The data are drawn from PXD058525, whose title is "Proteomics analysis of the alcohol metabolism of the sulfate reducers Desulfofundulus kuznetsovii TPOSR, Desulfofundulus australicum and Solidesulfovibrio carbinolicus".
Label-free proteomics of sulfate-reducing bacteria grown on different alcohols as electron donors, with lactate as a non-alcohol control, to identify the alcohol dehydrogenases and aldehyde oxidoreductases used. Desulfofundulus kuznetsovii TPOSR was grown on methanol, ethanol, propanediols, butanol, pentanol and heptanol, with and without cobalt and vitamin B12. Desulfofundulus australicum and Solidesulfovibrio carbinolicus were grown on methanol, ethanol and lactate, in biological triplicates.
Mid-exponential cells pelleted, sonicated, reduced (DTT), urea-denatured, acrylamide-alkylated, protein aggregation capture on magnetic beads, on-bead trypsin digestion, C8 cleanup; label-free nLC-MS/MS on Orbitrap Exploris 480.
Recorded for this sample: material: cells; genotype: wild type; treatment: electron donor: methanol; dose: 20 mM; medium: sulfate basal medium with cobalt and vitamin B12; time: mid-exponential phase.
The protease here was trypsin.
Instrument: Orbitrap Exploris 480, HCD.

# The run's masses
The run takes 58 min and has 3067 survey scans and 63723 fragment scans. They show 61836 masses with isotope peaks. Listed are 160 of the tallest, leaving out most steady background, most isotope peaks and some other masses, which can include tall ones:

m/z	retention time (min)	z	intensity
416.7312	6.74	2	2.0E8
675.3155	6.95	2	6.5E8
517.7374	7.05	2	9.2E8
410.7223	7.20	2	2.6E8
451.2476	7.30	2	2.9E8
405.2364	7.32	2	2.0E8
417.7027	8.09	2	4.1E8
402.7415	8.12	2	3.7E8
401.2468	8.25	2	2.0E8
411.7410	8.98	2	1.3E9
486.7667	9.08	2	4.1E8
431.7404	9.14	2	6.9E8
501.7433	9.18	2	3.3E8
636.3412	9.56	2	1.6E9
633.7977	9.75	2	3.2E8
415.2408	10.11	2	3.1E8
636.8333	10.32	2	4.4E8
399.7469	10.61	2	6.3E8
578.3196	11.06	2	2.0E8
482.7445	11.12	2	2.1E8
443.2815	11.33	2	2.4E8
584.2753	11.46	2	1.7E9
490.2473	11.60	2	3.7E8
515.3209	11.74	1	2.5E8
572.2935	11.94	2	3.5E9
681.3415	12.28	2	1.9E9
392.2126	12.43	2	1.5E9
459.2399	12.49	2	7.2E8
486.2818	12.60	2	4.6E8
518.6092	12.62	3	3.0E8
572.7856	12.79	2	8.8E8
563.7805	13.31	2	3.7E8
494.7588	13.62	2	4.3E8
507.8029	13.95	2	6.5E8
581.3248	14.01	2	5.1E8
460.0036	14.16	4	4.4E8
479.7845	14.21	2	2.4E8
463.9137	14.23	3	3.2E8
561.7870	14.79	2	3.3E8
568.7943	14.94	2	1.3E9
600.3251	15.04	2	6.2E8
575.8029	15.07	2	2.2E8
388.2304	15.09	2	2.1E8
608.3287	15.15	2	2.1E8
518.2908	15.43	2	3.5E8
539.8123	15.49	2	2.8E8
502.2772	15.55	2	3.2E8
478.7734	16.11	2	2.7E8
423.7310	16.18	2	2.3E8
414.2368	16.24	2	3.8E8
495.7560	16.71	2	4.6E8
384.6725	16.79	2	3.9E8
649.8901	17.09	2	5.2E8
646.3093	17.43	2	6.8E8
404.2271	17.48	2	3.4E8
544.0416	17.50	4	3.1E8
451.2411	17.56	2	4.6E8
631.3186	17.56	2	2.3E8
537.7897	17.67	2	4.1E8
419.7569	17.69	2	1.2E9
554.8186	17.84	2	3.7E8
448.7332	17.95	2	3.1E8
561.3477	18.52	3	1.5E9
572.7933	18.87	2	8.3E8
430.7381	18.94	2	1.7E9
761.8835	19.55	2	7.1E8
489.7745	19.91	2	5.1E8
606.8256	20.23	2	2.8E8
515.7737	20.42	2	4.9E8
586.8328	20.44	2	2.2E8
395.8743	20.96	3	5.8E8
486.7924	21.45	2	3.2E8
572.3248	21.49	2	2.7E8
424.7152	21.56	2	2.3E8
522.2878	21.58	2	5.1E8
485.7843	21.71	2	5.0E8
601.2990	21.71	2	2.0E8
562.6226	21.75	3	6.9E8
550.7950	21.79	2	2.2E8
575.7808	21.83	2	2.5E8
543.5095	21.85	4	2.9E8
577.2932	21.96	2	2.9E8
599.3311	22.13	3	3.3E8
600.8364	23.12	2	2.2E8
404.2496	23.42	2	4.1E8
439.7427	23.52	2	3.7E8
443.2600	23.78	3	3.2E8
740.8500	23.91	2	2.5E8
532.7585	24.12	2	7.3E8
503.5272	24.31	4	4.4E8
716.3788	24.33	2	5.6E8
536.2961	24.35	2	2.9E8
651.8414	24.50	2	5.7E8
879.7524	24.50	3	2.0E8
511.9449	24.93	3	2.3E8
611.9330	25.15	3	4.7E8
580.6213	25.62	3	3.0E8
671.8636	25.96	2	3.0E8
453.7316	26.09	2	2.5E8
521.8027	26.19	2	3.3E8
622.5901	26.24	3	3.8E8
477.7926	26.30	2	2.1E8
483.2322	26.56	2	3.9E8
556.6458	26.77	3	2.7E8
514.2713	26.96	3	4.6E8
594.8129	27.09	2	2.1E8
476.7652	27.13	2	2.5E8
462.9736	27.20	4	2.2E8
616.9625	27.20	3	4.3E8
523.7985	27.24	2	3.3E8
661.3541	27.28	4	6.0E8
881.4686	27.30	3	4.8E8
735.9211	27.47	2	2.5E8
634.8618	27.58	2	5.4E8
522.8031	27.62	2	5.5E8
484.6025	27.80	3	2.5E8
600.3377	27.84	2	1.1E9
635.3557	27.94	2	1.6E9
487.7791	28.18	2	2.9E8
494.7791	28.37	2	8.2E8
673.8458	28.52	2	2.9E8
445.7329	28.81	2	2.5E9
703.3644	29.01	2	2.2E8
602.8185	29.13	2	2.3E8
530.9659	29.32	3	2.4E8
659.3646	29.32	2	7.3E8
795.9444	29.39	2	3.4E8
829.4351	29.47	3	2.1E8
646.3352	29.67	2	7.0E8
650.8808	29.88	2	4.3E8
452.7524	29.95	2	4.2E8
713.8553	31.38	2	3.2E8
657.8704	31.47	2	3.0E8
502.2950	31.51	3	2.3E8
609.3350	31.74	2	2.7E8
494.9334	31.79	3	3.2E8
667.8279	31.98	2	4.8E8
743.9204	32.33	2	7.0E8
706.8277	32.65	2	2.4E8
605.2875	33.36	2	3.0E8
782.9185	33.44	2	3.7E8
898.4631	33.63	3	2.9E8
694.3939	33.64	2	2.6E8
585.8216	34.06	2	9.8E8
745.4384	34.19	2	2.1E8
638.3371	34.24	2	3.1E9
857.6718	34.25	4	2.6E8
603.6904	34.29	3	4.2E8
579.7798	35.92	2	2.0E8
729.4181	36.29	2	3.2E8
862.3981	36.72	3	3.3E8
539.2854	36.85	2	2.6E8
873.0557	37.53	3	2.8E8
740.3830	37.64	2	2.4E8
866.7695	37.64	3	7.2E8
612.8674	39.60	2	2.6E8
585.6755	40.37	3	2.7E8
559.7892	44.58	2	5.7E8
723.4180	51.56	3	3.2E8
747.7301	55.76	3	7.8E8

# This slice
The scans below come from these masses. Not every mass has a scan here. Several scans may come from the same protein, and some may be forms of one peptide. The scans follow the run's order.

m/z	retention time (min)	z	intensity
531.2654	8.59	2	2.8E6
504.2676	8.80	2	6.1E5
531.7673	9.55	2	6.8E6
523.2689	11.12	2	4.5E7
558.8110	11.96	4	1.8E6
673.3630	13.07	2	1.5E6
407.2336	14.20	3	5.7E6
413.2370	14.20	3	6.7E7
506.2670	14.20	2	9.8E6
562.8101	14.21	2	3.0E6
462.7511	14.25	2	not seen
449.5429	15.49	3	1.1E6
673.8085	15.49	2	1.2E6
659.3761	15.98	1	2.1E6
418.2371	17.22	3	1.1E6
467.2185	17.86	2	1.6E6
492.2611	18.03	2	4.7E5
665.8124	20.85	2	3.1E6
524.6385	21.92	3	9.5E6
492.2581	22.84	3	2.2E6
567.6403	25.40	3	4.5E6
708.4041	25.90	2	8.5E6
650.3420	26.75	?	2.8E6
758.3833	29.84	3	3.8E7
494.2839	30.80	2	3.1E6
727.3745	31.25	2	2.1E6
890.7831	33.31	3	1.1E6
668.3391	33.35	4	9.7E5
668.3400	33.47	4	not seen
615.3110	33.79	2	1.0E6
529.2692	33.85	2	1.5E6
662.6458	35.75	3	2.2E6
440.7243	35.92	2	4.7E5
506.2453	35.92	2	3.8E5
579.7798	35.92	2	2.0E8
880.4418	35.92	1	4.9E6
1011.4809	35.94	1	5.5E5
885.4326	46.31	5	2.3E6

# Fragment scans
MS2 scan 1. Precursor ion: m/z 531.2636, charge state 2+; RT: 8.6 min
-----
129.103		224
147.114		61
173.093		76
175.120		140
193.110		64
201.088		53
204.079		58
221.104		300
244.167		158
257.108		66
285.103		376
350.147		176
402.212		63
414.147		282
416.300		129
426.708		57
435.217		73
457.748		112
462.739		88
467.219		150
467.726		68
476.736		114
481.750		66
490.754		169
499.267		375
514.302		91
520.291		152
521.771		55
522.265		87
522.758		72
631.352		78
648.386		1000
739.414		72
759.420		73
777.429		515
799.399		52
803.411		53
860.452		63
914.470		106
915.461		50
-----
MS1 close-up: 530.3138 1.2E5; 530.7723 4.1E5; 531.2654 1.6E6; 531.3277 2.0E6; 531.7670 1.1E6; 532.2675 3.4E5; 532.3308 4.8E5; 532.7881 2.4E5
Peptide call: M(ox)HEPTFRK
Estimated confidence: 0.90
Protein: Disulfide reductase (C3Y92_00565, A0A4P6HJ47, Solidesulfovibrio carbinolicus)
Fragment ions: 129.103 (y_1-H2O), 147.114 (y_1), 221.104 (b_2-CH4SO), 257.108 (a_2), 285.103 (b_2), 350.147 (b_3-CH4SO), 414.147 (b_3), 457.748 (y_7(2+)), 499.267 (parent-CH4SO(2+)), 522.265 (parent-H2O(2+)), 522.758 (parent-NH3(2+)), 648.386 (y_5), 759.420 (y_6-H2O), 777.429 (y_6)

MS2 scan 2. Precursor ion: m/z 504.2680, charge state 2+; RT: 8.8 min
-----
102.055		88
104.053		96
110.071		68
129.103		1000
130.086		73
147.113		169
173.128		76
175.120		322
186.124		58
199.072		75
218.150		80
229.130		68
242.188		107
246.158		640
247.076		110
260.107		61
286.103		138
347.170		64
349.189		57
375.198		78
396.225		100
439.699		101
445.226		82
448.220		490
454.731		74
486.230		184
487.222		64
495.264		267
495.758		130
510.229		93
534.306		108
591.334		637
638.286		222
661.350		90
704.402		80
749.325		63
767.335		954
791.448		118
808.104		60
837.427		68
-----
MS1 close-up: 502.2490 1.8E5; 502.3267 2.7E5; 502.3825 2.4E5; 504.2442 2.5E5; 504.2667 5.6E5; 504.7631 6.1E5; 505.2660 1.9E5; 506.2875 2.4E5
Peptide call: ESSIGGKMAK
Estimated confidence: 0.99
Protein: Disulfide reductase (C3Y92_00565, A0A4P6HJ47, Solidesulfovibrio carbinolicus)
Fragment ions: 102.055 (a_1), 104.053 (immonium M), 129.103 (y_1-H2O), 130.086 (y_1-NH3), 147.113 (y_1), 199.072 (b_2-H2O), 218.150 (y_2), 286.103 (b_3-H2O), 349.189 (y_3), 396.225 (y_8(2+)), 495.264 (parent-H2O(2+)), 495.758 (parent-NH3(2+)), 534.306 (y_5), 591.334 (y_6), 704.402 (y_7), 791.448 (y_8)

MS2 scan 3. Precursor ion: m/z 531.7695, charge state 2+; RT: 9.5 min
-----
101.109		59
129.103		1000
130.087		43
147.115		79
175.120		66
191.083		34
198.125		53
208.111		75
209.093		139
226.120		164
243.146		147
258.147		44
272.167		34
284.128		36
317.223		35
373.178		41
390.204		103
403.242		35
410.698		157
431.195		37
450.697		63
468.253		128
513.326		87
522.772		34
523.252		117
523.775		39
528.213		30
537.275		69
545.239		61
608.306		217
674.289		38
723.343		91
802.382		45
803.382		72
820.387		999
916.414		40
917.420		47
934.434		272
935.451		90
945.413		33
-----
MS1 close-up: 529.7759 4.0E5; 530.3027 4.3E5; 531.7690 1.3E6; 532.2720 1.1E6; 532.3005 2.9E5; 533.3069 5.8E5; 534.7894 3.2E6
Peptide call: KNPDAFNEK
Estimated confidence: 0.99
Protein: Disulfide reductase (C3Y92_00565, A0A4P6HJ47, Solidesulfovibrio carbinolicus)
Fragment ions: 101.109 (a_1), 129.103 (y_1-H2O), 130.087 (y_1-NH3), 147.115 (y_1), 226.120 (b_2-NH3), 243.146 (b_2), 258.147 (y_2-H2O), 284.128 (int PDA), 373.178 (y_3-NH3), 390.204 (y_3), 410.698 (y_7(2+)), 431.195 (int PDAF), 522.772 (parent-H2O(2+)), 523.252 (parent-NH3(2+)), 537.275 (y_4), 545.239 (int PDAFN), 608.306 (y_5), 723.343 (y_6), 802.382 (y_7-H2O), 820.387 (y_7), 916.414 (b_8), 917.420 (y_8-NH3), 934.434 (y_8)

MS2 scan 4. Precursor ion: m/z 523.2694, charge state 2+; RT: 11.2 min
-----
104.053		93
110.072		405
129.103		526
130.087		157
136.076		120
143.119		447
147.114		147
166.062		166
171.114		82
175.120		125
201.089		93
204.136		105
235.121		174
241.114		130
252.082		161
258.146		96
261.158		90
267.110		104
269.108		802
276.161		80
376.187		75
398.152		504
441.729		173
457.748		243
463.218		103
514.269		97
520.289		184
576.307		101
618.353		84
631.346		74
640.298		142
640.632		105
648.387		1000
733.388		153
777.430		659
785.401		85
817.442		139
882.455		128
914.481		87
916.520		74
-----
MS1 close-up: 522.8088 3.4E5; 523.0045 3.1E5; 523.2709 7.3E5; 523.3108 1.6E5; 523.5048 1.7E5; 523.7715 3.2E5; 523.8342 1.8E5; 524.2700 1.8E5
Compared with scan 1, this peptide measures about 15.99 Da lighter. Recurring here: scan 1's y_1, y_5, y_6 and y_7(2+). Shifted by that mass: that scan's b_2 to 269.108, b_3 to 398.152.
Peptide call: MHEPTFRK
Estimated confidence: 0.98
Protein: Disulfide reductase (C3Y92_00565, A0A4P6HJ47, Solidesulfovibrio carbinolicus)
Fragment ions: 104.053 (immonium M), 110.072 (immonium H), 129.103 (y_1-H2O), 130.087 (y_1-NH3), 147.114 (y_1), 241.114 (a_2), 267.110 (int HE), 269.108 (b_2), 398.152 (b_3), 457.748 (y_7(2+)), 514.269 (parent-H2O(2+)), 648.387 (y_5), 777.430 (y_6), 914.481 (y_7)

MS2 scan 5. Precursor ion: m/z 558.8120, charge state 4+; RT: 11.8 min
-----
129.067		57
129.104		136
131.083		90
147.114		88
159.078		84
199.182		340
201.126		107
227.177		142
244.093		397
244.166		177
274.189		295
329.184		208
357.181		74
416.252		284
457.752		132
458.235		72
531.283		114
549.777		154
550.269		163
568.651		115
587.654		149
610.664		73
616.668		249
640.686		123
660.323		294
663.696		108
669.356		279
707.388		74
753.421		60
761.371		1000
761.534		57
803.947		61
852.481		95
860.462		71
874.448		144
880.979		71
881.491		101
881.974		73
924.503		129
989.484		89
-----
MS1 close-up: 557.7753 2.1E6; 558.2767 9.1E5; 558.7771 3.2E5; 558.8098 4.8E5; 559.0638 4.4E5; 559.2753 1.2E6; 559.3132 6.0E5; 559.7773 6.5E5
Peptide call: LLSASGPTGGHIKRPSDGKEPK
Estimated confidence: 0.90
Protein: Disulfide reductase (C3Y92_00565, A0A4P6HJ47, Solidesulfovibrio carbinolicus)
Fragment ions: 129.104 (y_1-H2O), 147.114 (y_1), 199.182 (a_2), 227.177 (b_2), 244.166 (y_2), 568.651 (y_16(3+)), 587.654 (y_17(3+)), 616.668 (y_18(3+)), 663.696 (b_20(3+)), 669.356 (y_20(3+)), 753.421 (y_14(2+)), 803.947 (y_15(2+)), 852.481 (y_16(2+)), 880.979 (y_17(2+)), 924.503 (y_18(2+))
Probable co-eluting peptide: AGDITEDPATK, charge 2, m/z 559.28; its peaks: 129.067 (b_2), 244.093 (b_3), 357.181 (b_4), 416.252 (y_4), 531.283 (y_5), 660.323 (y_6), 761.371 (y_7), 989.484 (y_9)

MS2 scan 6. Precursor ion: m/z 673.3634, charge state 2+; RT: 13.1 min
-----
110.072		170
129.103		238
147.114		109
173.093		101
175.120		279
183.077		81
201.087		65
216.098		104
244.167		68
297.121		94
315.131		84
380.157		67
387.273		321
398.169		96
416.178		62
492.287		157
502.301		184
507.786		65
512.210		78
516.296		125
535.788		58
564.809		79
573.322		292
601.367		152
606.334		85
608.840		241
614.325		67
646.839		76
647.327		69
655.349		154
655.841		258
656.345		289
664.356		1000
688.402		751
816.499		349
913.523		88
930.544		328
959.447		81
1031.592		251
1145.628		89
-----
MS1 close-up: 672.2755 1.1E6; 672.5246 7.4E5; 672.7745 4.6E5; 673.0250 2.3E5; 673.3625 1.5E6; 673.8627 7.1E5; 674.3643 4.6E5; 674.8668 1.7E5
Peptide call: EANTNKSVDLVR
Estimated confidence: 0.99
Protein: Disulfide reductase (C3Y92_00565, A0A4P6HJ47, Solidesulfovibrio carbinolicus)
Fragment ions: 173.093 (a_2), 175.120 (y_1), 183.077 (b_2-H2O), 201.087 (b_2), 216.098 (int NT), 297.121 (b_3-H2O), 315.131 (b_3), 387.273 (y_3), 398.169 (b_4-H2O), 416.178 (b_4), 502.301 (y_4), 507.786 (y_9-NH3(2+)), 512.210 (b_5-H2O), 516.296 (y_9(2+)), 564.809 (y_10-NH3(2+)), 573.322 (y_10(2+)), 601.367 (y_5), 608.840 (y_11(2+)), 664.356 (parent-H2O(2+)), 688.402 (y_6), 816.499 (y_7), 913.523 (y_8-NH3), 930.544 (y_8), 959.447 (b_9), 1031.592 (y_9), 1145.628 (y_10)

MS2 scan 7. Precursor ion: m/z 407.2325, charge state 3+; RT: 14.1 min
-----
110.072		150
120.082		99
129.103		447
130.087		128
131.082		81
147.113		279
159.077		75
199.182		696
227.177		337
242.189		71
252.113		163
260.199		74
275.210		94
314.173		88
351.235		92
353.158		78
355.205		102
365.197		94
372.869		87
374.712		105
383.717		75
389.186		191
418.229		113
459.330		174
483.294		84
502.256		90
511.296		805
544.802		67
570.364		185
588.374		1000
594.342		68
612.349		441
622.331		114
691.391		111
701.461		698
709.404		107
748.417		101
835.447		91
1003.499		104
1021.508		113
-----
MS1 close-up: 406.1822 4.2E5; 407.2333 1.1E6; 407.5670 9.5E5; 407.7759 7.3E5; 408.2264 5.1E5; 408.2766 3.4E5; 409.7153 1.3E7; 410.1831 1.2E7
Against scan 5, this peptide measures about 1012.54 Da lighter. Recurring here: scan 5's b_2 and y_1. Shifted by that mass, divided by the ion's charge: scan 5's y_18(2+) to 418.229 (y_9(2+) here).
Peptide call: LLSAS(-h2o)GPTGGHIK
Estimated confidence: 0.75
Protein: Disulfide reductase (C3Y92_00565, A0A4P6HJ47, Solidesulfovibrio carbinolicus), if the peptide is right
Fragment ions: 110.072 (immonium H), 129.103 (y_1-H2O), 130.087 (y_1-NH3), 131.082 (int SA-CO), 147.113 (y_1), 159.077 (int SA), 199.182 (a_2), 227.177 (b_2), 242.189 (y_2-H2O), 252.113 (int GGH), 260.199 (y_2), 353.158 (int TGGH), 355.205 (y_7(2+)), 365.197 (int GGHI), 374.712 (y_8-H2O(2+)), 383.717 (y_8(2+)), 418.229 (y_9(2+)), 483.294 (a_6), 511.296 (b_6), 544.802 (y_12-H2O(2+)), 594.342 (y_6-H2O), 612.349 (y_6), 709.404 (y_7), 748.417 (y_8-H2O), 835.447 (y_9)

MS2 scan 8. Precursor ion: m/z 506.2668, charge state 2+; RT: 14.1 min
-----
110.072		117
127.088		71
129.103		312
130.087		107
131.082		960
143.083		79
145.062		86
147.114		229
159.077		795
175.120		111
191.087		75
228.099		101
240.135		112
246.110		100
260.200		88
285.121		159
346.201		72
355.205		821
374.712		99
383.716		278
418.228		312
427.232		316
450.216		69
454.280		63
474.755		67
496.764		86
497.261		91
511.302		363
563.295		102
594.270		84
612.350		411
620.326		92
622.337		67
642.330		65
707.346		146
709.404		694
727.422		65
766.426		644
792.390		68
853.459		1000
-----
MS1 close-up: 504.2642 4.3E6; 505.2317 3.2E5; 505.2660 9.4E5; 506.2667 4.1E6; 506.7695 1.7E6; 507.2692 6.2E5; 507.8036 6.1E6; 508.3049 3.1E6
Peptide call: SASGPTGGHIK
Estimated confidence: 0.99
Protein: Disulfide reductase (C3Y92_00565, A0A4P6HJ47, Solidesulfovibrio carbinolicus)
Fragment ions: 110.072 (immonium H), 129.103 (y_1-H2O), 130.087 (y_1-NH3), 131.082 (a_2), 145.062 (int SG), 147.114 (y_1), 159.077 (b_2), 228.099 (b_3-H2O), 246.110 (b_3), 260.200 (y_2), 285.121 (b_4-H2O), 346.201 (y_7-H2O(2+)), 355.205 (y_7(2+)), 374.712 (y_8-H2O(2+)), 383.716 (y_8(2+)), 418.228 (y_9-H2O(2+)), 427.232 (y_9(2+)), 454.280 (y_4), 497.261 (parent-H2O(2+)), 511.302 (y_5), 563.295 (int PTGGHI), 612.350 (y_6), 709.404 (y_7), 766.426 (y_8), 853.459 (y_9)

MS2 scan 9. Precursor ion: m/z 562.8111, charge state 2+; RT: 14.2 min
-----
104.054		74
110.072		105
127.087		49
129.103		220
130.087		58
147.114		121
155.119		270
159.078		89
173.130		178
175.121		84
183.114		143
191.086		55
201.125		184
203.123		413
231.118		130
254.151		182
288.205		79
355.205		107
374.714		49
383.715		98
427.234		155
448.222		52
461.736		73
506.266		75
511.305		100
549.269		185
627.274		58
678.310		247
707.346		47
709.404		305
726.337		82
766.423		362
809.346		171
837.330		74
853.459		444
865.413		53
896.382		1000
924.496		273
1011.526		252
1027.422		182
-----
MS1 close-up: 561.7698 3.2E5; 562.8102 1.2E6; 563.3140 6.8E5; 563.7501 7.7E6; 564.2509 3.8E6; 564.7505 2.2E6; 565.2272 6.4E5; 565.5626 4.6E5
Relative to scan 8, this peptide measures about 113.09 Da heavier. The two peak together, so the shorter may have broken off the longer in the ion source. The peaks in common include that scan's y_1, y_5, y_7, y_7(2+), y_8, y_8(2+), y_9 and y_9(2+).
Peptide call: LSASGPTGGHIK
Estimated confidence: 0.99
Protein: Disulfide reductase (C3Y92_00565, A0A4P6HJ47, Solidesulfovibrio carbinolicus)
Fragment ions: 110.072 (immonium H), 129.103 (y_1-H2O), 130.087 (y_1-NH3), 147.114 (y_1), 159.078 (int SA), 173.130 (a_2), 183.114 (b_2-H2O), 201.125 (b_2), 254.151 (b_3-H2O), 355.205 (y_7(2+)), 374.714 (y_8-H2O(2+)), 383.715 (y_8(2+)), 427.234 (y_9(2+)), 506.266 (y_11(2+)), 511.305 (y_5), 709.404 (y_7), 766.423 (y_8), 853.459 (y_9), 865.413 (b_10), 924.496 (y_10), 1011.526 (y_11)

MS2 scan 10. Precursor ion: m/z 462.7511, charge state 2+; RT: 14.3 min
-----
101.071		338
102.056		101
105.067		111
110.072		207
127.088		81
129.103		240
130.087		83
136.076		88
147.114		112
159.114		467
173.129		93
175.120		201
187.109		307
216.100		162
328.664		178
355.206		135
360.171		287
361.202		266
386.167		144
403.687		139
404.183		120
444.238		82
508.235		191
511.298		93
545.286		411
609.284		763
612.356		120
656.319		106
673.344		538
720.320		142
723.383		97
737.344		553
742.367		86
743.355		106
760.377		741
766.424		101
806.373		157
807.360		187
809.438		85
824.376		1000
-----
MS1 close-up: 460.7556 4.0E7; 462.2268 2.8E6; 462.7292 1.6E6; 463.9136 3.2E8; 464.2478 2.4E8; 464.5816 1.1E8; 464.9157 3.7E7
Against scan 8, the neutral mass is about 87.03 Da lighter. Shared peaks include scan 8's y_1, y_5, y_6, y_7(2+) and y_8.
Peptide call: ASGPTGGHIK
Estimated confidence: 0.99
Protein: Disulfide reductase (C3Y92_00565, A0A4P6HJ47, Solidesulfovibrio carbinolicus)
Fragment ions: 110.072 (immonium H), 129.103 (y_1-H2O), 130.087 (y_1-NH3), 147.114 (y_1), 216.100 (b_3), 355.206 (y_7(2+)), 511.298 (y_5), 612.356 (y_6), 760.377 (b_9-H2O), 766.424 (y_8)

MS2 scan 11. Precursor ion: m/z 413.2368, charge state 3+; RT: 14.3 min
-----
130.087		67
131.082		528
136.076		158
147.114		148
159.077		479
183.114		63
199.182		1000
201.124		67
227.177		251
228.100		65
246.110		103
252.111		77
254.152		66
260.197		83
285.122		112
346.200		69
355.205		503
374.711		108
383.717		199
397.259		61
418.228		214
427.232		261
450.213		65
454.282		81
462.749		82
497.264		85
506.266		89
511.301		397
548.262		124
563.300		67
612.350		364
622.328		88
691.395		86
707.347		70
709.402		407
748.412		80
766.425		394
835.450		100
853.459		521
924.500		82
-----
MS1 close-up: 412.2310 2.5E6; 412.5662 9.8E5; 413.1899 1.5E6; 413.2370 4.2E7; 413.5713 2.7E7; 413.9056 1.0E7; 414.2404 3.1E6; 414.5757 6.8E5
Relative to scan 9, the neutral mass is about 113.08 Da heavier. The two peak together, so the shorter may have broken off the longer in the ion source. Recurring here: scan 9's y_7, y_7(2+), y_8, y_8(2+), y_9, y_9(2+), y_10 and y_11(2+).
Peptide call: LLSASGPTGGHIK
Estimated confidence: 0.99
Protein: Disulfide reductase (C3Y92_00565, A0A4P6HJ47, Solidesulfovibrio carbinolicus)
Fragment ions: 130.087 (y_1-NH3), 131.082 (int SA-CO), 147.114 (y_1), 159.077 (int SA), 183.114 (int LS-H2O), 199.182 (a_2), 201.124 (int LS), 227.177 (b_2), 228.100 (int SAS-H2O), 246.110 (int SAS), 252.111 (int GGH), 260.197 (y_2), 346.200 (y_7-H2O(2+)), 355.205 (y_7(2+)), 374.711 (y_8-H2O(2+)), 383.717 (y_8(2+)), 397.259 (y_3), 418.228 (y_9-H2O(2+)), 427.232 (y_9(2+)), 450.213 (int PTGGH), 454.282 (y_4), 462.749 (y_10(2+)), 497.264 (y_11-H2O(2+)), 506.266 (y_11(2+)), 511.301 (y_5), 563.300 (int PTGGHI), 612.350 (y_6), 691.395 (y_7-H2O), 709.402 (y_7), 748.412 (y_8-H2O), 766.425 (y_8), 835.450 (y_9-H2O), 853.459 (y_9), 924.500 (y_10)

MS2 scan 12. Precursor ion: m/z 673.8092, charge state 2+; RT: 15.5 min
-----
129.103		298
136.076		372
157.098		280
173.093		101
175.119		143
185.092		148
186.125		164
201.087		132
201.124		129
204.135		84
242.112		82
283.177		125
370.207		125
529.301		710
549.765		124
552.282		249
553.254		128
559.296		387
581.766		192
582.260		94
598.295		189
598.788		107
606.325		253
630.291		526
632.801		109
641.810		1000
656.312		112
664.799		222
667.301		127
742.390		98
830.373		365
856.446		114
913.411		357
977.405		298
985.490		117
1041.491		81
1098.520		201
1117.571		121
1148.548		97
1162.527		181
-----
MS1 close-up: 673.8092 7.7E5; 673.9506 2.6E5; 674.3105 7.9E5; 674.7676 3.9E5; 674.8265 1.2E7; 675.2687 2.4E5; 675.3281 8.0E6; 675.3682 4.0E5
Peptide call: SPGKM(ox)YDEFTR
Estimated confidence: 0.99
Protein: Disulfide reductase (C3Y92_00565, A0A4P6HJ47, Solidesulfovibrio carbinolicus)
Fragment ions: 136.076 (immonium Y), 157.098 (a_2), 175.119 (y_1), 185.092 (b_2), 242.112 (b_3), 283.177 (int PGK), 370.207 (b_4), 549.765 (y_9-CH4SO(2+)), 552.282 (y_4), 553.254 (y_8(2+)), 581.766 (y_9(2+)), 598.295 (y_10-CH4SO(2+)), 630.291 (y_10(2+)), 641.810 (parent-CH4SO(2+)), 664.799 (parent-H2O(2+)), 667.301 (y_5), 830.373 (y_6), 913.411 (y_7-CH4SO), 977.405 (y_7), 1098.520 (y_9-CH4SO), 1162.527 (y_9)

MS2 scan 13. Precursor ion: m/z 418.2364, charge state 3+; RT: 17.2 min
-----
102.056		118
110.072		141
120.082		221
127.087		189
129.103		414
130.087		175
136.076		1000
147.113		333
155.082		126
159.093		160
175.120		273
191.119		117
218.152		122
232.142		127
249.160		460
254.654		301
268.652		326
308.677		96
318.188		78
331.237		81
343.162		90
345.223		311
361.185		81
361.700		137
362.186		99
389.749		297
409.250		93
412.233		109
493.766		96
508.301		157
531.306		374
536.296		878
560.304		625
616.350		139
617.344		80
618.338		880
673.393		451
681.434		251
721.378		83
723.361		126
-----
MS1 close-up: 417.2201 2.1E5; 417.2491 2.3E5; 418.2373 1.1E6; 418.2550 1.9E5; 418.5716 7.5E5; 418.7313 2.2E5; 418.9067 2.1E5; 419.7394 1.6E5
Peptide call: IREHVSWIGR
Estimated confidence: 0.99
Protein: Disulfide reductase (C3Y92_00565, A0A4P6HJ47, Solidesulfovibrio carbinolicus)
Fragment ions: 102.056 (immonium E), 110.072 (immonium H), 127.087 (b_2-NH3(2+)), 159.093 (immonium W), 175.120 (y_1), 191.119 (b_3-H2O(2+)), 232.142 (y_2), 268.652 (b_4(2+)), 318.188 (b_5(2+)), 345.223 (y_3), 361.700 (b_6(2+)), 412.233 (parent-H2O(3+)), 508.301 (a_4), 531.306 (y_4), 536.296 (b_4), 618.338 (y_5)

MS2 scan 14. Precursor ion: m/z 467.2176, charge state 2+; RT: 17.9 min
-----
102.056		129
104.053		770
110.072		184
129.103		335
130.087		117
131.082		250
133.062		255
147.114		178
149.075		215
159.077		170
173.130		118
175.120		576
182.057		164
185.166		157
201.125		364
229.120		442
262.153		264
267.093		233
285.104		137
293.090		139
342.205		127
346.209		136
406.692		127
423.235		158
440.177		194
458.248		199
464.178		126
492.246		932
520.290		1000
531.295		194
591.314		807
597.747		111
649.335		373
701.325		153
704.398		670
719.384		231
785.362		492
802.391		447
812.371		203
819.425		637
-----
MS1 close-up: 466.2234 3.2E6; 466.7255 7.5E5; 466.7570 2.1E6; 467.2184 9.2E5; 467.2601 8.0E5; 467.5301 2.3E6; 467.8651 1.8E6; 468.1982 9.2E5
Relative to scan 1, this peptide measures about 128.09 Da lighter. Recurring here: scan 1's b_2. Moved by the same mass: that scan's y_5 to 520.290 (y_4 here), y_6 to 649.335 (y_5 here).
Peptide call: M(ox)HEPTFR
Estimated confidence: 0.95
Protein: Disulfide reductase (C3Y92_00565, A0A4P6HJ47, Solidesulfovibrio carbinolicus)
Fragment ions: 102.056 (immonium E), 104.053 (immonium M), 110.072 (immonium H), 175.120 (y_1), 267.093 (b_2-H2O), 285.104 (b_2), 423.235 (y_3), 520.290 (y_4), 649.335 (y_5)

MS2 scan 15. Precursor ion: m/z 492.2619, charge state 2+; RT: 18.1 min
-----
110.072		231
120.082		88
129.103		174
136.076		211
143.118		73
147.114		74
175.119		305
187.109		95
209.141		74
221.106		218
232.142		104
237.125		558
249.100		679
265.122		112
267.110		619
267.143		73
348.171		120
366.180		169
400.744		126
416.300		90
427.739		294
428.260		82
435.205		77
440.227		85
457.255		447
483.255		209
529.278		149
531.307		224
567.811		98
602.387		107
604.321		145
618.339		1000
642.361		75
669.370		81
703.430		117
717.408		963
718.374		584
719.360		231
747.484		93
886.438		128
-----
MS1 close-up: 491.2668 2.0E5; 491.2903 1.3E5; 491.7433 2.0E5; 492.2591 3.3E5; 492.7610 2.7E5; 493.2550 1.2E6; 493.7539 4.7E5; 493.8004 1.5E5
Relative to scan 13, the neutral mass is about 269.18 Da lighter. The peaks in common include scan 13's y_1, y_2, y_4 and y_5. Moved by the same mass: scan 13's b_4 to 267.110 (b_2 here).
Peptide call: EHVSWIGR
Estimated confidence: 0.99
Protein: Disulfide reductase (C3Y92_00565, A0A4P6HJ47, Solidesulfovibrio carbinolicus)
Fragment ions: 110.072 (immonium H), 175.119 (y_1), 187.109 (int VS), 232.142 (y_2), 249.100 (b_2-H2O), 267.110 (b_2), 348.171 (b_3-H2O), 366.180 (b_3), 427.739 (y_7(2+)), 435.205 (b_4-H2O), 483.255 (parent-H2O(2+)), 531.307 (y_4), 618.339 (y_5), 717.408 (y_6)

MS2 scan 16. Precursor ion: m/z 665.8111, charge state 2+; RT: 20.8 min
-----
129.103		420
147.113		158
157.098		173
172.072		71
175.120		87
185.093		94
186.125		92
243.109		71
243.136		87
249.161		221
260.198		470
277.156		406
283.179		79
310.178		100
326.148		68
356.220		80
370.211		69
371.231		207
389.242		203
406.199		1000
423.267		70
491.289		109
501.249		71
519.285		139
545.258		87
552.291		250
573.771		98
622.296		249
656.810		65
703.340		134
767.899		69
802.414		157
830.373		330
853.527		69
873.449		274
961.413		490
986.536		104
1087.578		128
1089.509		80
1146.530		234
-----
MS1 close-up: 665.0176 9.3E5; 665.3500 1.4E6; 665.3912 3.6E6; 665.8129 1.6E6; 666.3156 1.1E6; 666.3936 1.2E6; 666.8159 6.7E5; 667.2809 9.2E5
Relative to scan 12, the neutral mass is about 16.00 Da lighter. Recurring here: that scan's b_2, b_4, y_1 and y_6. Shifted by that mass, divided by the ion's charge: scan 12's y_7 to 961.413, y_8(2+) to 545.258, y_9 to 1146.530, y_9(2+) to 573.771, y_10(2+) to 622.296.
Peptide call: SPGKMYDEFTR
Estimated confidence: 0.99
Protein: Disulfide reductase (C3Y92_00565, A0A4P6HJ47, Solidesulfovibrio carbinolicus)
Fragment ions: 157.098 (a_2), 175.120 (y_1), 185.093 (b_2), 283.179 (int PGK), 370.211 (b_4), 501.249 (b_5), 545.258 (y_8(2+)), 573.771 (y_9(2+)), 622.296 (y_10(2+)), 656.810 (parent-H2O(2+)), 830.373 (y_6), 961.413 (y_7), 1089.509 (y_8), 1146.530 (y_9)
Probable co-eluting peptide: NGATLAVEDVNAR, charge 2, m/z 665.35; its peaks: 172.072 (b_2), 243.109 (b_3), 703.340 (y_6), 802.414 (y_7), 873.449 (y_8), 986.536 (y_9), 1087.578 (y_10)

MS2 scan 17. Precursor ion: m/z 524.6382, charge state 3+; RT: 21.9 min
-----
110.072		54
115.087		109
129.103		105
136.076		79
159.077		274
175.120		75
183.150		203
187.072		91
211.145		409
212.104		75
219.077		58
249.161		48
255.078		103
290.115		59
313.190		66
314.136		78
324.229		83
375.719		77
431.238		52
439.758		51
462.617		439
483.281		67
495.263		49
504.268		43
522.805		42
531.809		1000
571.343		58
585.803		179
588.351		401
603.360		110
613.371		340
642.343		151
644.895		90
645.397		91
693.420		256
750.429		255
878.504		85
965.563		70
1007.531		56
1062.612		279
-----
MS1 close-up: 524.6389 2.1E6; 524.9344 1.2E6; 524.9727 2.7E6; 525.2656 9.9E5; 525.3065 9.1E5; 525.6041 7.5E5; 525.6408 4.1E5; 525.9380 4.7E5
Peptide call: DAPLIPSKFSVNKR
Estimated confidence: 0.99
Protein: Disulfide reductase (C3Y92_00565, A0A4P6HJ47, Solidesulfovibrio carbinolicus)
Fragment ions: 159.077 (a_2), 175.120 (y_1), 183.150 (int PL-CO), 187.072 (b_2), 211.145 (int PL), 313.190 (int PSK), 324.229 (int PLI), 375.719 (y_6(2+)), 462.617 (y_12(3+)), 483.281 (y_8(2+)), 522.805 (y_9-H2O(2+)), 531.809 (y_9(2+)), 588.351 (y_10(2+)), 603.360 (y_5), 644.895 (y_11(2+)), 645.397 (y_11(2+) iso1), 693.420 (y_12(2+)), 750.429 (y_6), 965.563 (y_8), 1062.612 (y_9)

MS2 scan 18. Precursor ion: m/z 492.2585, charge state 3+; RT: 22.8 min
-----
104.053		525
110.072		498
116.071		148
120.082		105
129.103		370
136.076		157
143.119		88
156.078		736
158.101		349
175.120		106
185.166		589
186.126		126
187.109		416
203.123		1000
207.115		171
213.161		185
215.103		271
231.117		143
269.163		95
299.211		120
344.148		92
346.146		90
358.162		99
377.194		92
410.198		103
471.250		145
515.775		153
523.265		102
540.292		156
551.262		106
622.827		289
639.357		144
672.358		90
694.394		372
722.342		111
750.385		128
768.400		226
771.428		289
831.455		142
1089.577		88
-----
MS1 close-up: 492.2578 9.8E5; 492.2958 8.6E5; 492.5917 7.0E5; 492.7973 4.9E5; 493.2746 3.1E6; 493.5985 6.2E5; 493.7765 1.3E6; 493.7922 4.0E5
Peptide call: MVDVAQHPNITLH
Estimated confidence: 0.99
Protein: Disulfide reductase (C3Y92_00565, A0A4P6HJ47, Solidesulfovibrio carbinolicus)
Fragment ions: 104.053 (immonium M), 110.072 (immonium H), 156.078 (y_1), 187.109 (int VD-CO), 203.123 (a_2), 215.103 (int VD), 231.117 (b_2), 269.163 (y_2), 346.146 (b_3), 471.250 (y_8-H2O(2+)), 515.775 (y_9(2+)), 622.827 (y_11(2+)), 672.358 (y_12(2+)), 694.394 (y_6), 831.455 (y_7)

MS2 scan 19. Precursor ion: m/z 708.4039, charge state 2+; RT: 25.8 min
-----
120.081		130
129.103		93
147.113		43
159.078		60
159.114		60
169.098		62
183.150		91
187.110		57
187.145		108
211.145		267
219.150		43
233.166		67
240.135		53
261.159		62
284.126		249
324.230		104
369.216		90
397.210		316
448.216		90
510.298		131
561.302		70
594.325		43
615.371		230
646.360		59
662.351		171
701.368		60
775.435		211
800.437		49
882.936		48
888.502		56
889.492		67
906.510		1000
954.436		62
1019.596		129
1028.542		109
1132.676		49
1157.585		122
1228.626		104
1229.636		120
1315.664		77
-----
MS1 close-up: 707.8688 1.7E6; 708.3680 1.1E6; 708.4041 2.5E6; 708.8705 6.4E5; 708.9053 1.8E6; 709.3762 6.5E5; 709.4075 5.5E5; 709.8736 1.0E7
Against scan 17, this peptide measures about 156.10 Da lighter. Moved by the same mass, divided by the ion's charge: that scan's y_6 to 594.325 (y_5 here), y_9 to 906.510 (y_8 here), y_12(2+) to 615.371 (y_11(2+) here).
Peptide call: DAPLIPSKFSVNK
Estimated confidence: 0.99
Protein: Disulfide reductase (C3Y92_00565, A0A4P6HJ47, Solidesulfovibrio carbinolicus)
Fragment ions: 120.081 (immonium F), 129.103 (y_1-H2O), 147.113 (y_1), 159.078 (a_2), 159.114 (int SV-CO), 169.098 (int AP), 183.150 (int PL-CO), 187.110 (int SV), 211.145 (int PL), 261.159 (y_2), 284.126 (b_3), 324.230 (int PLI), 369.216 (a_4), 397.210 (b_4), 510.298 (b_5), 594.325 (y_5), 615.371 (y_11(2+)), 646.360 (int PSKFSV), 888.502 (y_8-H2O), 889.492 (y_8-NH3), 906.510 (y_8), 1019.596 (y_9), 1132.676 (y_10)

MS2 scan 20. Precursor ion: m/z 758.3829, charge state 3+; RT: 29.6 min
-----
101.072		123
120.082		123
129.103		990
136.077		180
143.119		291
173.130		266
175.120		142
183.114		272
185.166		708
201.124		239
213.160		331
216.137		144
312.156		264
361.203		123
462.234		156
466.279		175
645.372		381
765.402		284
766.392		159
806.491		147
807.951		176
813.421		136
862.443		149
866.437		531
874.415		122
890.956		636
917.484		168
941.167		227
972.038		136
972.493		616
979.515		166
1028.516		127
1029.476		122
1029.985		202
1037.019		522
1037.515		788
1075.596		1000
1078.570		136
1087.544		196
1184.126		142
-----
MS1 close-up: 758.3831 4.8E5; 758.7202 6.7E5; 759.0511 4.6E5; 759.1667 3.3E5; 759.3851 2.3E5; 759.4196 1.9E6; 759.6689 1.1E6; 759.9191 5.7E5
Peptide call: VTEYGGGRYPDVITGLQYER
Estimated confidence: 0.99
Protein: Disulfide reductase (C3Y92_00565, A0A4P6HJ47, Solidesulfovibrio carbinolicus)
Fragment ions: 101.072 (immonium Q), 136.077 (immonium Y), 173.130 (a_2), 175.120 (y_1), 183.114 (b_2-H2O), 201.124 (b_2), 312.156 (b_3-H2O), 462.234 (int GLQY), 765.402 (y_6), 862.443 (y_15(2+)), 866.437 (y_7), 890.956 (y_16(2+)), 972.493 (y_17(2+)), 979.515 (y_8), 1037.019 (y_18(2+)), 1037.515 (y_18(2+) iso1), 1078.570 (y_9), 1087.544 (y_19(2+))

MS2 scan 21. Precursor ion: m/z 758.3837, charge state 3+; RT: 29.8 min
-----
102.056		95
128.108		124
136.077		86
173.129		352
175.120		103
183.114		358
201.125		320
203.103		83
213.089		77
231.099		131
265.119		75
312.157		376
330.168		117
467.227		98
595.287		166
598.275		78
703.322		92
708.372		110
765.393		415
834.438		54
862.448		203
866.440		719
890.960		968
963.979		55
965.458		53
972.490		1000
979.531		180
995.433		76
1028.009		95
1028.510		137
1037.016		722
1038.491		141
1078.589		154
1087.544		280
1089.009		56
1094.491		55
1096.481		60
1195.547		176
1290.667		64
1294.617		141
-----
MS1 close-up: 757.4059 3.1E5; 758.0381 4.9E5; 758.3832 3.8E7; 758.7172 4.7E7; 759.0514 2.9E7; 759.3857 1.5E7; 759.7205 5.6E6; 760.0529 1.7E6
The same precursor as scan 20 and at about the same time. The peaks in common include scan 20's y_7, y_8, y_9, y_15(2+), y_16(2+), y_17(2+), y_18(2+) and y_19(2+).
Peptide call: VTEYGGGRYPDVITGLQYER
Estimated confidence: 0.99
Protein: Disulfide reductase (C3Y92_00565, A0A4P6HJ47, Solidesulfovibrio carbinolicus)
Fragment ions: 102.056 (immonium E), 136.077 (immonium Y), 173.129 (a_2), 175.120 (y_1), 183.114 (b_2-H2O), 201.125 (b_2), 203.103 (int TE-CO), 213.089 (int PD), 231.099 (int TE), 312.157 (b_3-H2O), 330.168 (b_3), 467.227 (y_3), 595.287 (y_4), 598.275 (b_11(2+)), 708.372 (y_5), 765.393 (y_6), 862.448 (y_15(2+)), 866.440 (y_7), 890.960 (y_16(2+)), 963.979 (y_17-NH3(2+)), 965.458 (b_9-H2O), 972.490 (y_17(2+)), 979.531 (y_8), 1028.009 (y_18-H2O(2+)), 1028.510 (y_18-NH3(2+)), 1037.016 (y_18(2+)), 1078.589 (y_9), 1087.544 (y_19(2+)), 1195.547 (b_11), 1290.667 (y_11), 1294.617 (b_12)

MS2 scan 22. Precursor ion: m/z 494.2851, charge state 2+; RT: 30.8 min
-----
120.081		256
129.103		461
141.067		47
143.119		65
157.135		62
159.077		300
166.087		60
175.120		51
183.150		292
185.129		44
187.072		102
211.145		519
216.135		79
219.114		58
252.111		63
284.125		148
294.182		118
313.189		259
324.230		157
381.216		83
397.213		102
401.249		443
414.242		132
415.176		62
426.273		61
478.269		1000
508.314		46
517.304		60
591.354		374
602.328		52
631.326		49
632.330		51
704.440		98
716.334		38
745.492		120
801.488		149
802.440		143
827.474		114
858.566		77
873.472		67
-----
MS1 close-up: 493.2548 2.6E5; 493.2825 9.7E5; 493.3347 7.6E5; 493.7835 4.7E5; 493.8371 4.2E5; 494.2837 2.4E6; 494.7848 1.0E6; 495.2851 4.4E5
Against scan 19, the neutral mass is about 428.24 Da lighter. Shared peaks include scan 19's b_3 and b_4. Moved by the same mass, divided by the ion's charge: scan 19's y_5 to 166.087 (y_1 here), y_8 to 478.269 (y_4 here), y_9 to 591.354 (y_5 here), y_10 to 704.440 (y_6 here), y_11(2+) to 401.249 (y_7(2+) here).
Peptide call: DAPLIPSKF
Estimated confidence: 0.99
Protein: Disulfide reductase (C3Y92_00565, A0A4P6HJ47, Solidesulfovibrio carbinolicus)
Fragment ions: 120.081 (immonium F), 159.077 (a_2), 166.087 (y_1), 183.150 (int PL-CO), 187.072 (b_2), 211.145 (int PL), 216.135 (int SK), 284.125 (b_3), 294.182 (y_2), 313.189 (int PSK), 324.230 (int PLI), 381.216 (y_3), 397.213 (b_4), 401.249 (y_7(2+)), 426.273 (int IPSK), 478.269 (y_4), 508.314 (int PLIPS), 591.354 (y_5), 704.440 (y_6), 801.488 (y_7)

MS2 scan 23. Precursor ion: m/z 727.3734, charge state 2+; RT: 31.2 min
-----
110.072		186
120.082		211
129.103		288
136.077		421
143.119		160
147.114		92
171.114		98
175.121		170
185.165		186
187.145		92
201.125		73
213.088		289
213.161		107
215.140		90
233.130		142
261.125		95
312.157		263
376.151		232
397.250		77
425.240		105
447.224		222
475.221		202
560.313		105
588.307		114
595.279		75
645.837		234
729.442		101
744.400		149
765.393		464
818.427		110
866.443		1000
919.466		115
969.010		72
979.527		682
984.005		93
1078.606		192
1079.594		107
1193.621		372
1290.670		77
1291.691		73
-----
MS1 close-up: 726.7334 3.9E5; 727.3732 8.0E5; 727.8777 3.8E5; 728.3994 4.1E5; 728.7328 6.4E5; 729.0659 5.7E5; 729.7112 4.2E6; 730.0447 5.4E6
Compared with scan 20, the neutral mass is about 819.39 Da lighter. Shared peaks include scan 20's y_1, y_6, y_7 and y_8.
Peptide call: YPDVITGLQYER
Estimated confidence: 0.99
Protein: Disulfide reductase (C3Y92_00565, A0A4P6HJ47, Solidesulfovibrio carbinolicus)
Fragment ions: 136.077 (immonium Y), 143.119 (int GL-CO), 171.114 (int GL), 175.121 (y_1), 185.165 (int VI-CO), 187.145 (int IT-CO), 213.088 (int PD), 213.161 (int VI), 215.140 (int IT), 233.130 (a_2), 261.125 (b_2), 312.157 (int PDV), 376.151 (b_3), 425.240 (int PDVI), 447.224 (a_4), 475.221 (b_4), 560.313 (a_5), 588.307 (b_5), 595.279 (y_4), 645.837 (y_11(2+)), 765.393 (y_6), 866.443 (y_7), 979.527 (y_8), 1078.606 (y_9), 1193.621 (y_10), 1290.670 (y_11)

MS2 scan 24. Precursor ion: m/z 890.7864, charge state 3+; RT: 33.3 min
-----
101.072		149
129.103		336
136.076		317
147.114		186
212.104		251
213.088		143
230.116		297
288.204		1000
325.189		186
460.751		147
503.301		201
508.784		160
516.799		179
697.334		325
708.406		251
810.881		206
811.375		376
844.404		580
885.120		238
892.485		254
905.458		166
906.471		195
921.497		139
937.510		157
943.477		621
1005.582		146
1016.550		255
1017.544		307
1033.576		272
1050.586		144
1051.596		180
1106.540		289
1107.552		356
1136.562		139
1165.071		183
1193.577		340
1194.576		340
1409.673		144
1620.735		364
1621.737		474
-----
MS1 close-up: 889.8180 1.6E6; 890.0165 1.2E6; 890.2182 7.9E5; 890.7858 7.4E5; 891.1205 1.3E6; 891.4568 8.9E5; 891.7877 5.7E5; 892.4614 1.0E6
Peptide call: QTILTKDHIPDSQSYVFYMDIR
Estimated confidence: 0.90
Protein: Disulfide reductase (C3Y92_00565, A0A4P6HJ47, Solidesulfovibrio carbinolicus)
Fragment ions: 101.072 (a_1), 136.076 (immonium Y), 212.104 (b_2-H2O), 213.088 (b_2-NH3), 230.116 (b_2), 288.204 (y_2), 325.189 (b_3-H2O), 460.751 (b_8-NH3(2+)), 516.799 (b_9-H2O(2+)), 697.334 (y_5), 810.881 (y_13(2+)), 844.404 (y_6), 885.120 (parent-NH3(3+)), 905.458 (b_16-NH3(2+)), 937.510 (b_8), 943.477 (y_7), 1033.576 (b_9-NH3), 1050.586 (b_9), 1051.596 (b_9 iso1), 1106.540 (y_8), 1107.552 (y_8 iso1), 1193.577 (y_9), 1194.576 (y_9 iso1), 1620.735 (y_13), 1621.737 (y_13 iso1)

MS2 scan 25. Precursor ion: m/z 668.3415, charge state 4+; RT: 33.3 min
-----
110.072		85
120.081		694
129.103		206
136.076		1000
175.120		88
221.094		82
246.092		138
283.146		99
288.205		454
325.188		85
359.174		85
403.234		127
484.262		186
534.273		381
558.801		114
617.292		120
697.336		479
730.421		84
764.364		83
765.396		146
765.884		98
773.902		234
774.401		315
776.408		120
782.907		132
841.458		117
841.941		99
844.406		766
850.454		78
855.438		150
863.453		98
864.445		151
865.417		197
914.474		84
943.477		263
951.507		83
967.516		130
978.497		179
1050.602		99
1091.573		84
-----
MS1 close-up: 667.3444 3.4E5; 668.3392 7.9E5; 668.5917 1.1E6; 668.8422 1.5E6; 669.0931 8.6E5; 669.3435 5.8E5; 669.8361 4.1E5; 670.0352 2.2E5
Same neutral mass as scan 24, in a different charge state and at about the same time. The peaks in common include that scan's b_9, y_2, y_5, y_6 and y_7.
Peptide call: QTILTKDHIPDSQSYVFYMDIR
Estimated confidence: 0.90
Protein: Disulfide reductase (C3Y92_00565, A0A4P6HJ47, Solidesulfovibrio carbinolicus)
Fragment ions: 110.072 (immonium H), 120.081 (immonium F), 136.076 (immonium Y), 175.120 (y_1), 288.205 (y_2), 325.188 (b_3-H2O), 403.234 (y_3), 534.273 (y_4), 697.336 (y_5), 773.902 (b_14-H2O(2+)), 774.401 (b_14-NH3(2+)), 782.907 (b_14(2+)), 844.406 (y_6), 855.438 (b_15-H2O(2+)), 864.445 (b_15(2+)), 943.477 (y_7), 978.497 (b_17-H2O(2+)), 1050.602 (b_9)

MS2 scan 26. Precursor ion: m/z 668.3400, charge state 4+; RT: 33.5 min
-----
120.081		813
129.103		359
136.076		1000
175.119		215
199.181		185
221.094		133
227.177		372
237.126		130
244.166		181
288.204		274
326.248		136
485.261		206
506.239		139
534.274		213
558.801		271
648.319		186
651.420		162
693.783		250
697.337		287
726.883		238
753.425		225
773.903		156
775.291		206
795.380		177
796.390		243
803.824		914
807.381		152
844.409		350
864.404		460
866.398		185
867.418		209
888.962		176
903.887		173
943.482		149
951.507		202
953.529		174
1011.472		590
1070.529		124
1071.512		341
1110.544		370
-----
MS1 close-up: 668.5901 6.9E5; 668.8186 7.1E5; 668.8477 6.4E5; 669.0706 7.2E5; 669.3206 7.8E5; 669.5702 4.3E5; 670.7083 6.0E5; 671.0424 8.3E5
Same precursor as scan 25 and at about the same time. Shared peaks include scan 25's y_1, y_2, y_4, y_5, y_6 and y_7.
Peptide call: QTILTKDHIPDSQSYVFYMDIR
Estimated confidence: 0.90
Protein: Disulfide reductase (C3Y92_00565, A0A4P6HJ47, Solidesulfovibrio carbinolicus)
Fragment ions: 120.081 (immonium F), 136.076 (immonium Y), 175.119 (y_1), 288.204 (y_2), 534.274 (y_4), 697.337 (y_5), 773.903 (b_14-H2O(2+)), 844.409 (y_6), 867.418 (y_14(2+)), 943.482 (y_7)

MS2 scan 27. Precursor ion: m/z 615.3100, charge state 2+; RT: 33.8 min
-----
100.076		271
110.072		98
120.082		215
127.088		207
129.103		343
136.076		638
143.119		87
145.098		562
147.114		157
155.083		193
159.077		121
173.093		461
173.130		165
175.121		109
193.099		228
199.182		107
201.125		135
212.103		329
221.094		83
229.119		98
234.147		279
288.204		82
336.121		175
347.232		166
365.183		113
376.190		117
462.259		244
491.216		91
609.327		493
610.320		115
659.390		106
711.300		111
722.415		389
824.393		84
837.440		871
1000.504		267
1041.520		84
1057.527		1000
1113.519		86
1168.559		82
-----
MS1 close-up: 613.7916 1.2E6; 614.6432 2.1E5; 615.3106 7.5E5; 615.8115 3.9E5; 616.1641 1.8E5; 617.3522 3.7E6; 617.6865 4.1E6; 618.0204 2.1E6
Peptide call: ATGYDLFDISK
Estimated confidence: 0.99
Protein: Disulfide reductase (C3Y92_00565, A0A4P6HJ47, Solidesulfovibrio carbinolicus)
Fragment ions: 120.082 (immonium F), 129.103 (y_1-H2O), 136.076 (immonium Y), 145.098 (a_2), 147.114 (y_1), 155.083 (b_2-H2O), 159.077 (int TG), 173.093 (b_2), 173.130 (int IS-CO), 193.099 (int GY-CO), 201.125 (int IS), 212.103 (b_3-H2O), 221.094 (int GY), 229.119 (int DL), 234.147 (y_2), 336.121 (int GYD), 347.232 (y_3), 376.190 (int DLF), 462.259 (y_4), 491.216 (int DLFD), 609.327 (y_5), 722.415 (y_6), 837.440 (y_7), 1000.504 (y_8), 1057.527 (y_9)

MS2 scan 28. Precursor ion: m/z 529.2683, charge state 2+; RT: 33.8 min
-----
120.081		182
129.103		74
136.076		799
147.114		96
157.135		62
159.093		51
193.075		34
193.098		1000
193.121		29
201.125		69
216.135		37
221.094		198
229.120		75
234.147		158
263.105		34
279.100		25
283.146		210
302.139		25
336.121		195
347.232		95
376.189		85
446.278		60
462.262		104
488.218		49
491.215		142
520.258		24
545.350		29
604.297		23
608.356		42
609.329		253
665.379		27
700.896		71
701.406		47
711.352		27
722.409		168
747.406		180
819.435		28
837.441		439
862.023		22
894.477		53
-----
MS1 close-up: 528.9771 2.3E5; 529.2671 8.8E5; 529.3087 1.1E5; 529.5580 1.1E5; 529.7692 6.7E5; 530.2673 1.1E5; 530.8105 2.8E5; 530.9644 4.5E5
Against scan 27, the neutral mass is about 172.08 Da lighter. The peaks in common include scan 27's y_1, y_2, y_3, y_4, y_5, y_6 and y_7.
Peptide call: GYDLFDISK
Estimated confidence: 0.99
Protein: Disulfide reductase (C3Y92_00565, A0A4P6HJ47, Solidesulfovibrio carbinolicus)
Fragment ions: 120.081 (immonium F), 129.103 (y_1-H2O), 136.076 (immonium Y), 147.114 (y_1), 193.098 (a_2), 201.125 (int IS), 216.135 (y_2-H2O), 221.094 (b_2), 229.120 (int DL), 234.147 (y_2), 263.105 (int FD), 279.100 (int YD), 336.121 (b_3), 347.232 (y_3), 376.189 (int DLF), 462.262 (y_4), 491.215 (int DLFD), 520.258 (parent-H2O(2+)), 609.329 (y_5), 722.409 (y_6), 819.435 (y_7-H2O), 837.441 (y_7)

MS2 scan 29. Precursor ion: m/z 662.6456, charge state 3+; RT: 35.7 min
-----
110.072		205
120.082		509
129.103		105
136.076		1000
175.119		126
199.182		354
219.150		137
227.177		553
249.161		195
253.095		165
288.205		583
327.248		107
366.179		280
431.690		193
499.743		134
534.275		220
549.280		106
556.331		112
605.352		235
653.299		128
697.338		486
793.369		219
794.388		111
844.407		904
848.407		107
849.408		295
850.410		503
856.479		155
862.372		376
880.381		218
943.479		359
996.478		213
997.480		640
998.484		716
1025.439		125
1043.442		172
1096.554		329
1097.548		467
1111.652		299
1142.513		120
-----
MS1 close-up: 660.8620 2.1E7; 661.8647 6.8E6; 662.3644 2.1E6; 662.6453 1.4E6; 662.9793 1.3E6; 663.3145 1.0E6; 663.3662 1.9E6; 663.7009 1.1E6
Compared with scan 26, this peptide measures about 684.42 Da lighter. The peaks in common include that scan's y_1, y_2, y_4, y_5, y_6 and y_7.
Peptide call: DHIPDSQSYVFYMDIR
Estimated confidence: 0.99
Protein: Disulfide reductase (C3Y92_00565, A0A4P6HJ47, Solidesulfovibrio carbinolicus)
Fragment ions: 110.072 (immonium H), 120.082 (immonium F), 136.076 (immonium Y), 175.119 (y_1), 253.095 (b_2), 288.205 (y_2), 366.179 (b_3), 431.690 (b_8-H2O(2+)), 534.275 (y_4), 697.338 (y_5), 844.407 (y_6), 862.372 (b_8-H2O), 880.381 (b_8), 943.479 (y_7), 1025.439 (b_9-H2O), 1043.442 (b_9), 1142.513 (b_10)

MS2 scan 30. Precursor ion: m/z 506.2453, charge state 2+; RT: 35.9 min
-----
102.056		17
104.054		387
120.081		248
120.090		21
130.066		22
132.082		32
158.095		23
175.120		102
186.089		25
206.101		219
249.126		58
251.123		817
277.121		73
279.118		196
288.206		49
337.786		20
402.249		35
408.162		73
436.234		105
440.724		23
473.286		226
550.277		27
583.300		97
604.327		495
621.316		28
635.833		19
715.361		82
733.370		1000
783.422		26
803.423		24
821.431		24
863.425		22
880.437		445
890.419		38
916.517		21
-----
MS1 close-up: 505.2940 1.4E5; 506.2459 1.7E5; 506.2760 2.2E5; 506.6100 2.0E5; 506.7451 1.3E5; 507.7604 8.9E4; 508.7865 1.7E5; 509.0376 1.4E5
Peptide call: MFEMANIR
Estimated confidence: 0.99
Protein: Disulfide reductase (C3Y92_00565, A0A4P6HJ47, Solidesulfovibrio carbinolicus)
Fragment ions: 102.056 (immonium E), 104.054 (immonium M), 120.081 (immonium F), 158.095 (y_1-NH3), 175.120 (y_1), 186.089 (int AN), 249.126 (int FE-CO), 251.123 (a_2), 277.121 (int FE), 279.118 (b_2), 288.206 (y_2), 402.249 (y_3), 408.162 (b_3), 440.724 (y_7(2+)), 473.286 (y_4), 604.327 (y_5), 715.361 (y_6-H2O), 733.370 (y_6), 880.437 (y_7)

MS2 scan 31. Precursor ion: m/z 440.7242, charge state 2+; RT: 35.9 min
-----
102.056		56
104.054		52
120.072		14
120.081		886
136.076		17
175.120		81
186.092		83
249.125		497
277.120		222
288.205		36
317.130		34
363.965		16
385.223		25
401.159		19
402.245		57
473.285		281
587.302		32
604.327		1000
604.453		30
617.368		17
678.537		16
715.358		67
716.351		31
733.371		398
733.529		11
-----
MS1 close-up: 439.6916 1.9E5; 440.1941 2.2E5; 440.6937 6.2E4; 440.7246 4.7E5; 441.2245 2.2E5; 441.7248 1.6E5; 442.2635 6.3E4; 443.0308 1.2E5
Relative to scan 30, the neutral mass is about 131.04 Da lighter. The two peak together, so the shorter may have broken off the longer in the ion source. The peaks in common include that scan's y_1, y_2, y_3, y_4, y_5 and y_6. Shifted by that mass: that scan's b_3 to 277.120 (b_2 here).
Peptide call: FEMANIR
Estimated confidence: 0.99
Protein: Disulfide reductase (C3Y92_00565, A0A4P6HJ47, Solidesulfovibrio carbinolicus)
Fragment ions: 102.056 (immonium E), 104.054 (immonium M), 120.081 (immonium F), 175.120 (y_1), 249.125 (a_2), 277.120 (b_2), 288.205 (y_2), 317.130 (int MAN), 385.223 (y_3-NH3), 402.245 (y_3), 473.285 (y_4), 587.302 (y_5-NH3), 604.327 (y_5), 715.358 (y_6-H2O), 733.371 (y_6)

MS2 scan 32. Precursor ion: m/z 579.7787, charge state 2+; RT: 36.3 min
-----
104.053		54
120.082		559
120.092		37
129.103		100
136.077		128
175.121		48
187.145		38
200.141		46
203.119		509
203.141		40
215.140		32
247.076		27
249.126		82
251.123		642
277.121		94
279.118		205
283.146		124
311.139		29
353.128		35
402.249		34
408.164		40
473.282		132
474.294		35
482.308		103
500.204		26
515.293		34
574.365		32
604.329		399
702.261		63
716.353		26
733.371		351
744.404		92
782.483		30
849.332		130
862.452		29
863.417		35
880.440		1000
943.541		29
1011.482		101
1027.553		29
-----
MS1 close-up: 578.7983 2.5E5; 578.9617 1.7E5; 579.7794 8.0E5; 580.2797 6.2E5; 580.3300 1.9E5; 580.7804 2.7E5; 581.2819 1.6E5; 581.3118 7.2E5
Relative to scan 30, this peptide measures about 147.07 Da heavier. The two peak together, so the shorter may have broken off the longer in the ion source. Shared peaks include scan 30's y_1, y_3, y_4, y_5, y_6 and y_7.
Peptide call: FMFEMANIR
Estimated confidence: 0.99
Protein: Disulfide reductase (C3Y92_00565, A0A4P6HJ47, Solidesulfovibrio carbinolicus)
Fragment ions: 104.053 (immonium M), 120.082 (immonium F), 175.121 (y_1), 249.126 (int FE-CO), 251.123 (a_2), 277.121 (int FE), 279.118 (b_2), 402.249 (y_3), 408.164 (int MFE), 473.282 (y_4), 604.329 (y_5), 733.371 (y_6), 863.417 (y_7-NH3), 880.440 (y_7), 1011.482 (y_8)

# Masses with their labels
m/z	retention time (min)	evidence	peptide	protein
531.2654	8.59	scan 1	M(ox)HEPTFRK	Disulfide reductase (A0A4P6HJ47)
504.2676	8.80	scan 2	ESSIGGKMAK	Disulfide reductase (A0A4P6HJ47)
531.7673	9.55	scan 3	KNPDAFNEK	Disulfide reductase (A0A4P6HJ47)
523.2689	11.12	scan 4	MHEPTFRK	Disulfide reductase (A0A4P6HJ47)
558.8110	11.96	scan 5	LLSASGPTGGHIKRPSDGKEPK	Disulfide reductase (A0A4P6HJ47)
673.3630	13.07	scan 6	EANTNKSVDLVR	Disulfide reductase (A0A4P6HJ47)
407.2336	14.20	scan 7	LLSAS(-h2o)GPTGGHIK (uncertain)	Disulfide reductase (A0A4P6HJ47), if the peptide is right
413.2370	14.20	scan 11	LLSASGPTGGHIK	Disulfide reductase (A0A4P6HJ47)
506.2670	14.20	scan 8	SASGPTGGHIK	Disulfide reductase (A0A4P6HJ47)
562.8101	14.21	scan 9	LSASGPTGGHIK	Disulfide reductase (A0A4P6HJ47)
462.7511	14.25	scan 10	ASGPTGGHIK	Disulfide reductase (A0A4P6HJ47)
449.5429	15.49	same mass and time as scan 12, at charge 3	SPGKM(ox)YDEFTR	Disulfide reductase (A0A4P6HJ47)
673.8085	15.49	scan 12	SPGKM(ox)YDEFTR	Disulfide reductase (A0A4P6HJ47)
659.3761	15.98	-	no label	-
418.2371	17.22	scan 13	IREHVSWIGR	Disulfide reductase (A0A4P6HJ47)
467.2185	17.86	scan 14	M(ox)HEPTFR	Disulfide reductase (A0A4P6HJ47)
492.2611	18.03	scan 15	EHVSWIGR	Disulfide reductase (A0A4P6HJ47)
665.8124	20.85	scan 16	SPGKMYDEFTR	Disulfide reductase (A0A4P6HJ47)
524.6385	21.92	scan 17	DAPLIPSKFSVNKR	Disulfide reductase (A0A4P6HJ47)
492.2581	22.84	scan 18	MVDVAQHPNITLH	Disulfide reductase (A0A4P6HJ47)
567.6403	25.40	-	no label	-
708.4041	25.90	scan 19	DAPLIPSKFSVNK	Disulfide reductase (A0A4P6HJ47)
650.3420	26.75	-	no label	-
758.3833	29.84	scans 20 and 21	VTEYGGGRYPDVITGLQYER	Disulfide reductase (A0A4P6HJ47)
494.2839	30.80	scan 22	DAPLIPSKF	Disulfide reductase (A0A4P6HJ47)
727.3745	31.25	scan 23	YPDVITGLQYER	Disulfide reductase (A0A4P6HJ47)
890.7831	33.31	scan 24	QTILTKDHIPDSQSYVFYMDIR	Disulfide reductase (A0A4P6HJ47)
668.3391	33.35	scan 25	QTILTKDHIPDSQSYVFYMDIR	Disulfide reductase (A0A4P6HJ47)
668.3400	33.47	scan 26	QTILTKDHIPDSQSYVFYMDIR	Disulfide reductase (A0A4P6HJ47)
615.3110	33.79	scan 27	ATGYDLFDISK	Disulfide reductase (A0A4P6HJ47)
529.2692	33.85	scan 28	GYDLFDISK	Disulfide reductase (A0A4P6HJ47)
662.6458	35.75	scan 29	DHIPDSQSYVFYMDIR	Disulfide reductase (A0A4P6HJ47)
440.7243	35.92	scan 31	FEMANIR	Disulfide reductase (A0A4P6HJ47)
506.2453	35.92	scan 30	MFEMANIR	Disulfide reductase (A0A4P6HJ47)
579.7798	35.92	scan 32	FMFEMANIR	Disulfide reductase (A0A4P6HJ47)
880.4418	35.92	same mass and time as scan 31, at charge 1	FEMANIR	Disulfide reductase (A0A4P6HJ47)
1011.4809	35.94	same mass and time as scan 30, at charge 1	MFEMANIR	Disulfide reductase (A0A4P6HJ47)
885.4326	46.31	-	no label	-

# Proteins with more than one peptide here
- Scans 1, 2, 3, 4, 5, 6, 8, 9, 10, 11, 12, 13, 14, 15, 16, 17, 18, 19, 20, 21, 22, 23, 24, 25, 26, 27, 28, 29, 30, 31 and 32: 26 peptides of Disulfide reductase (C3Y92_00565, A0A4P6HJ47, Solidesulfovibrio carbinolicus). These scans cover residues 72-79, 89-105, 108-119, 128-141, 171-180, 199-211, 256-264, 329-381 and 412-444 of its 652 residues. Scan 7 may belong here too.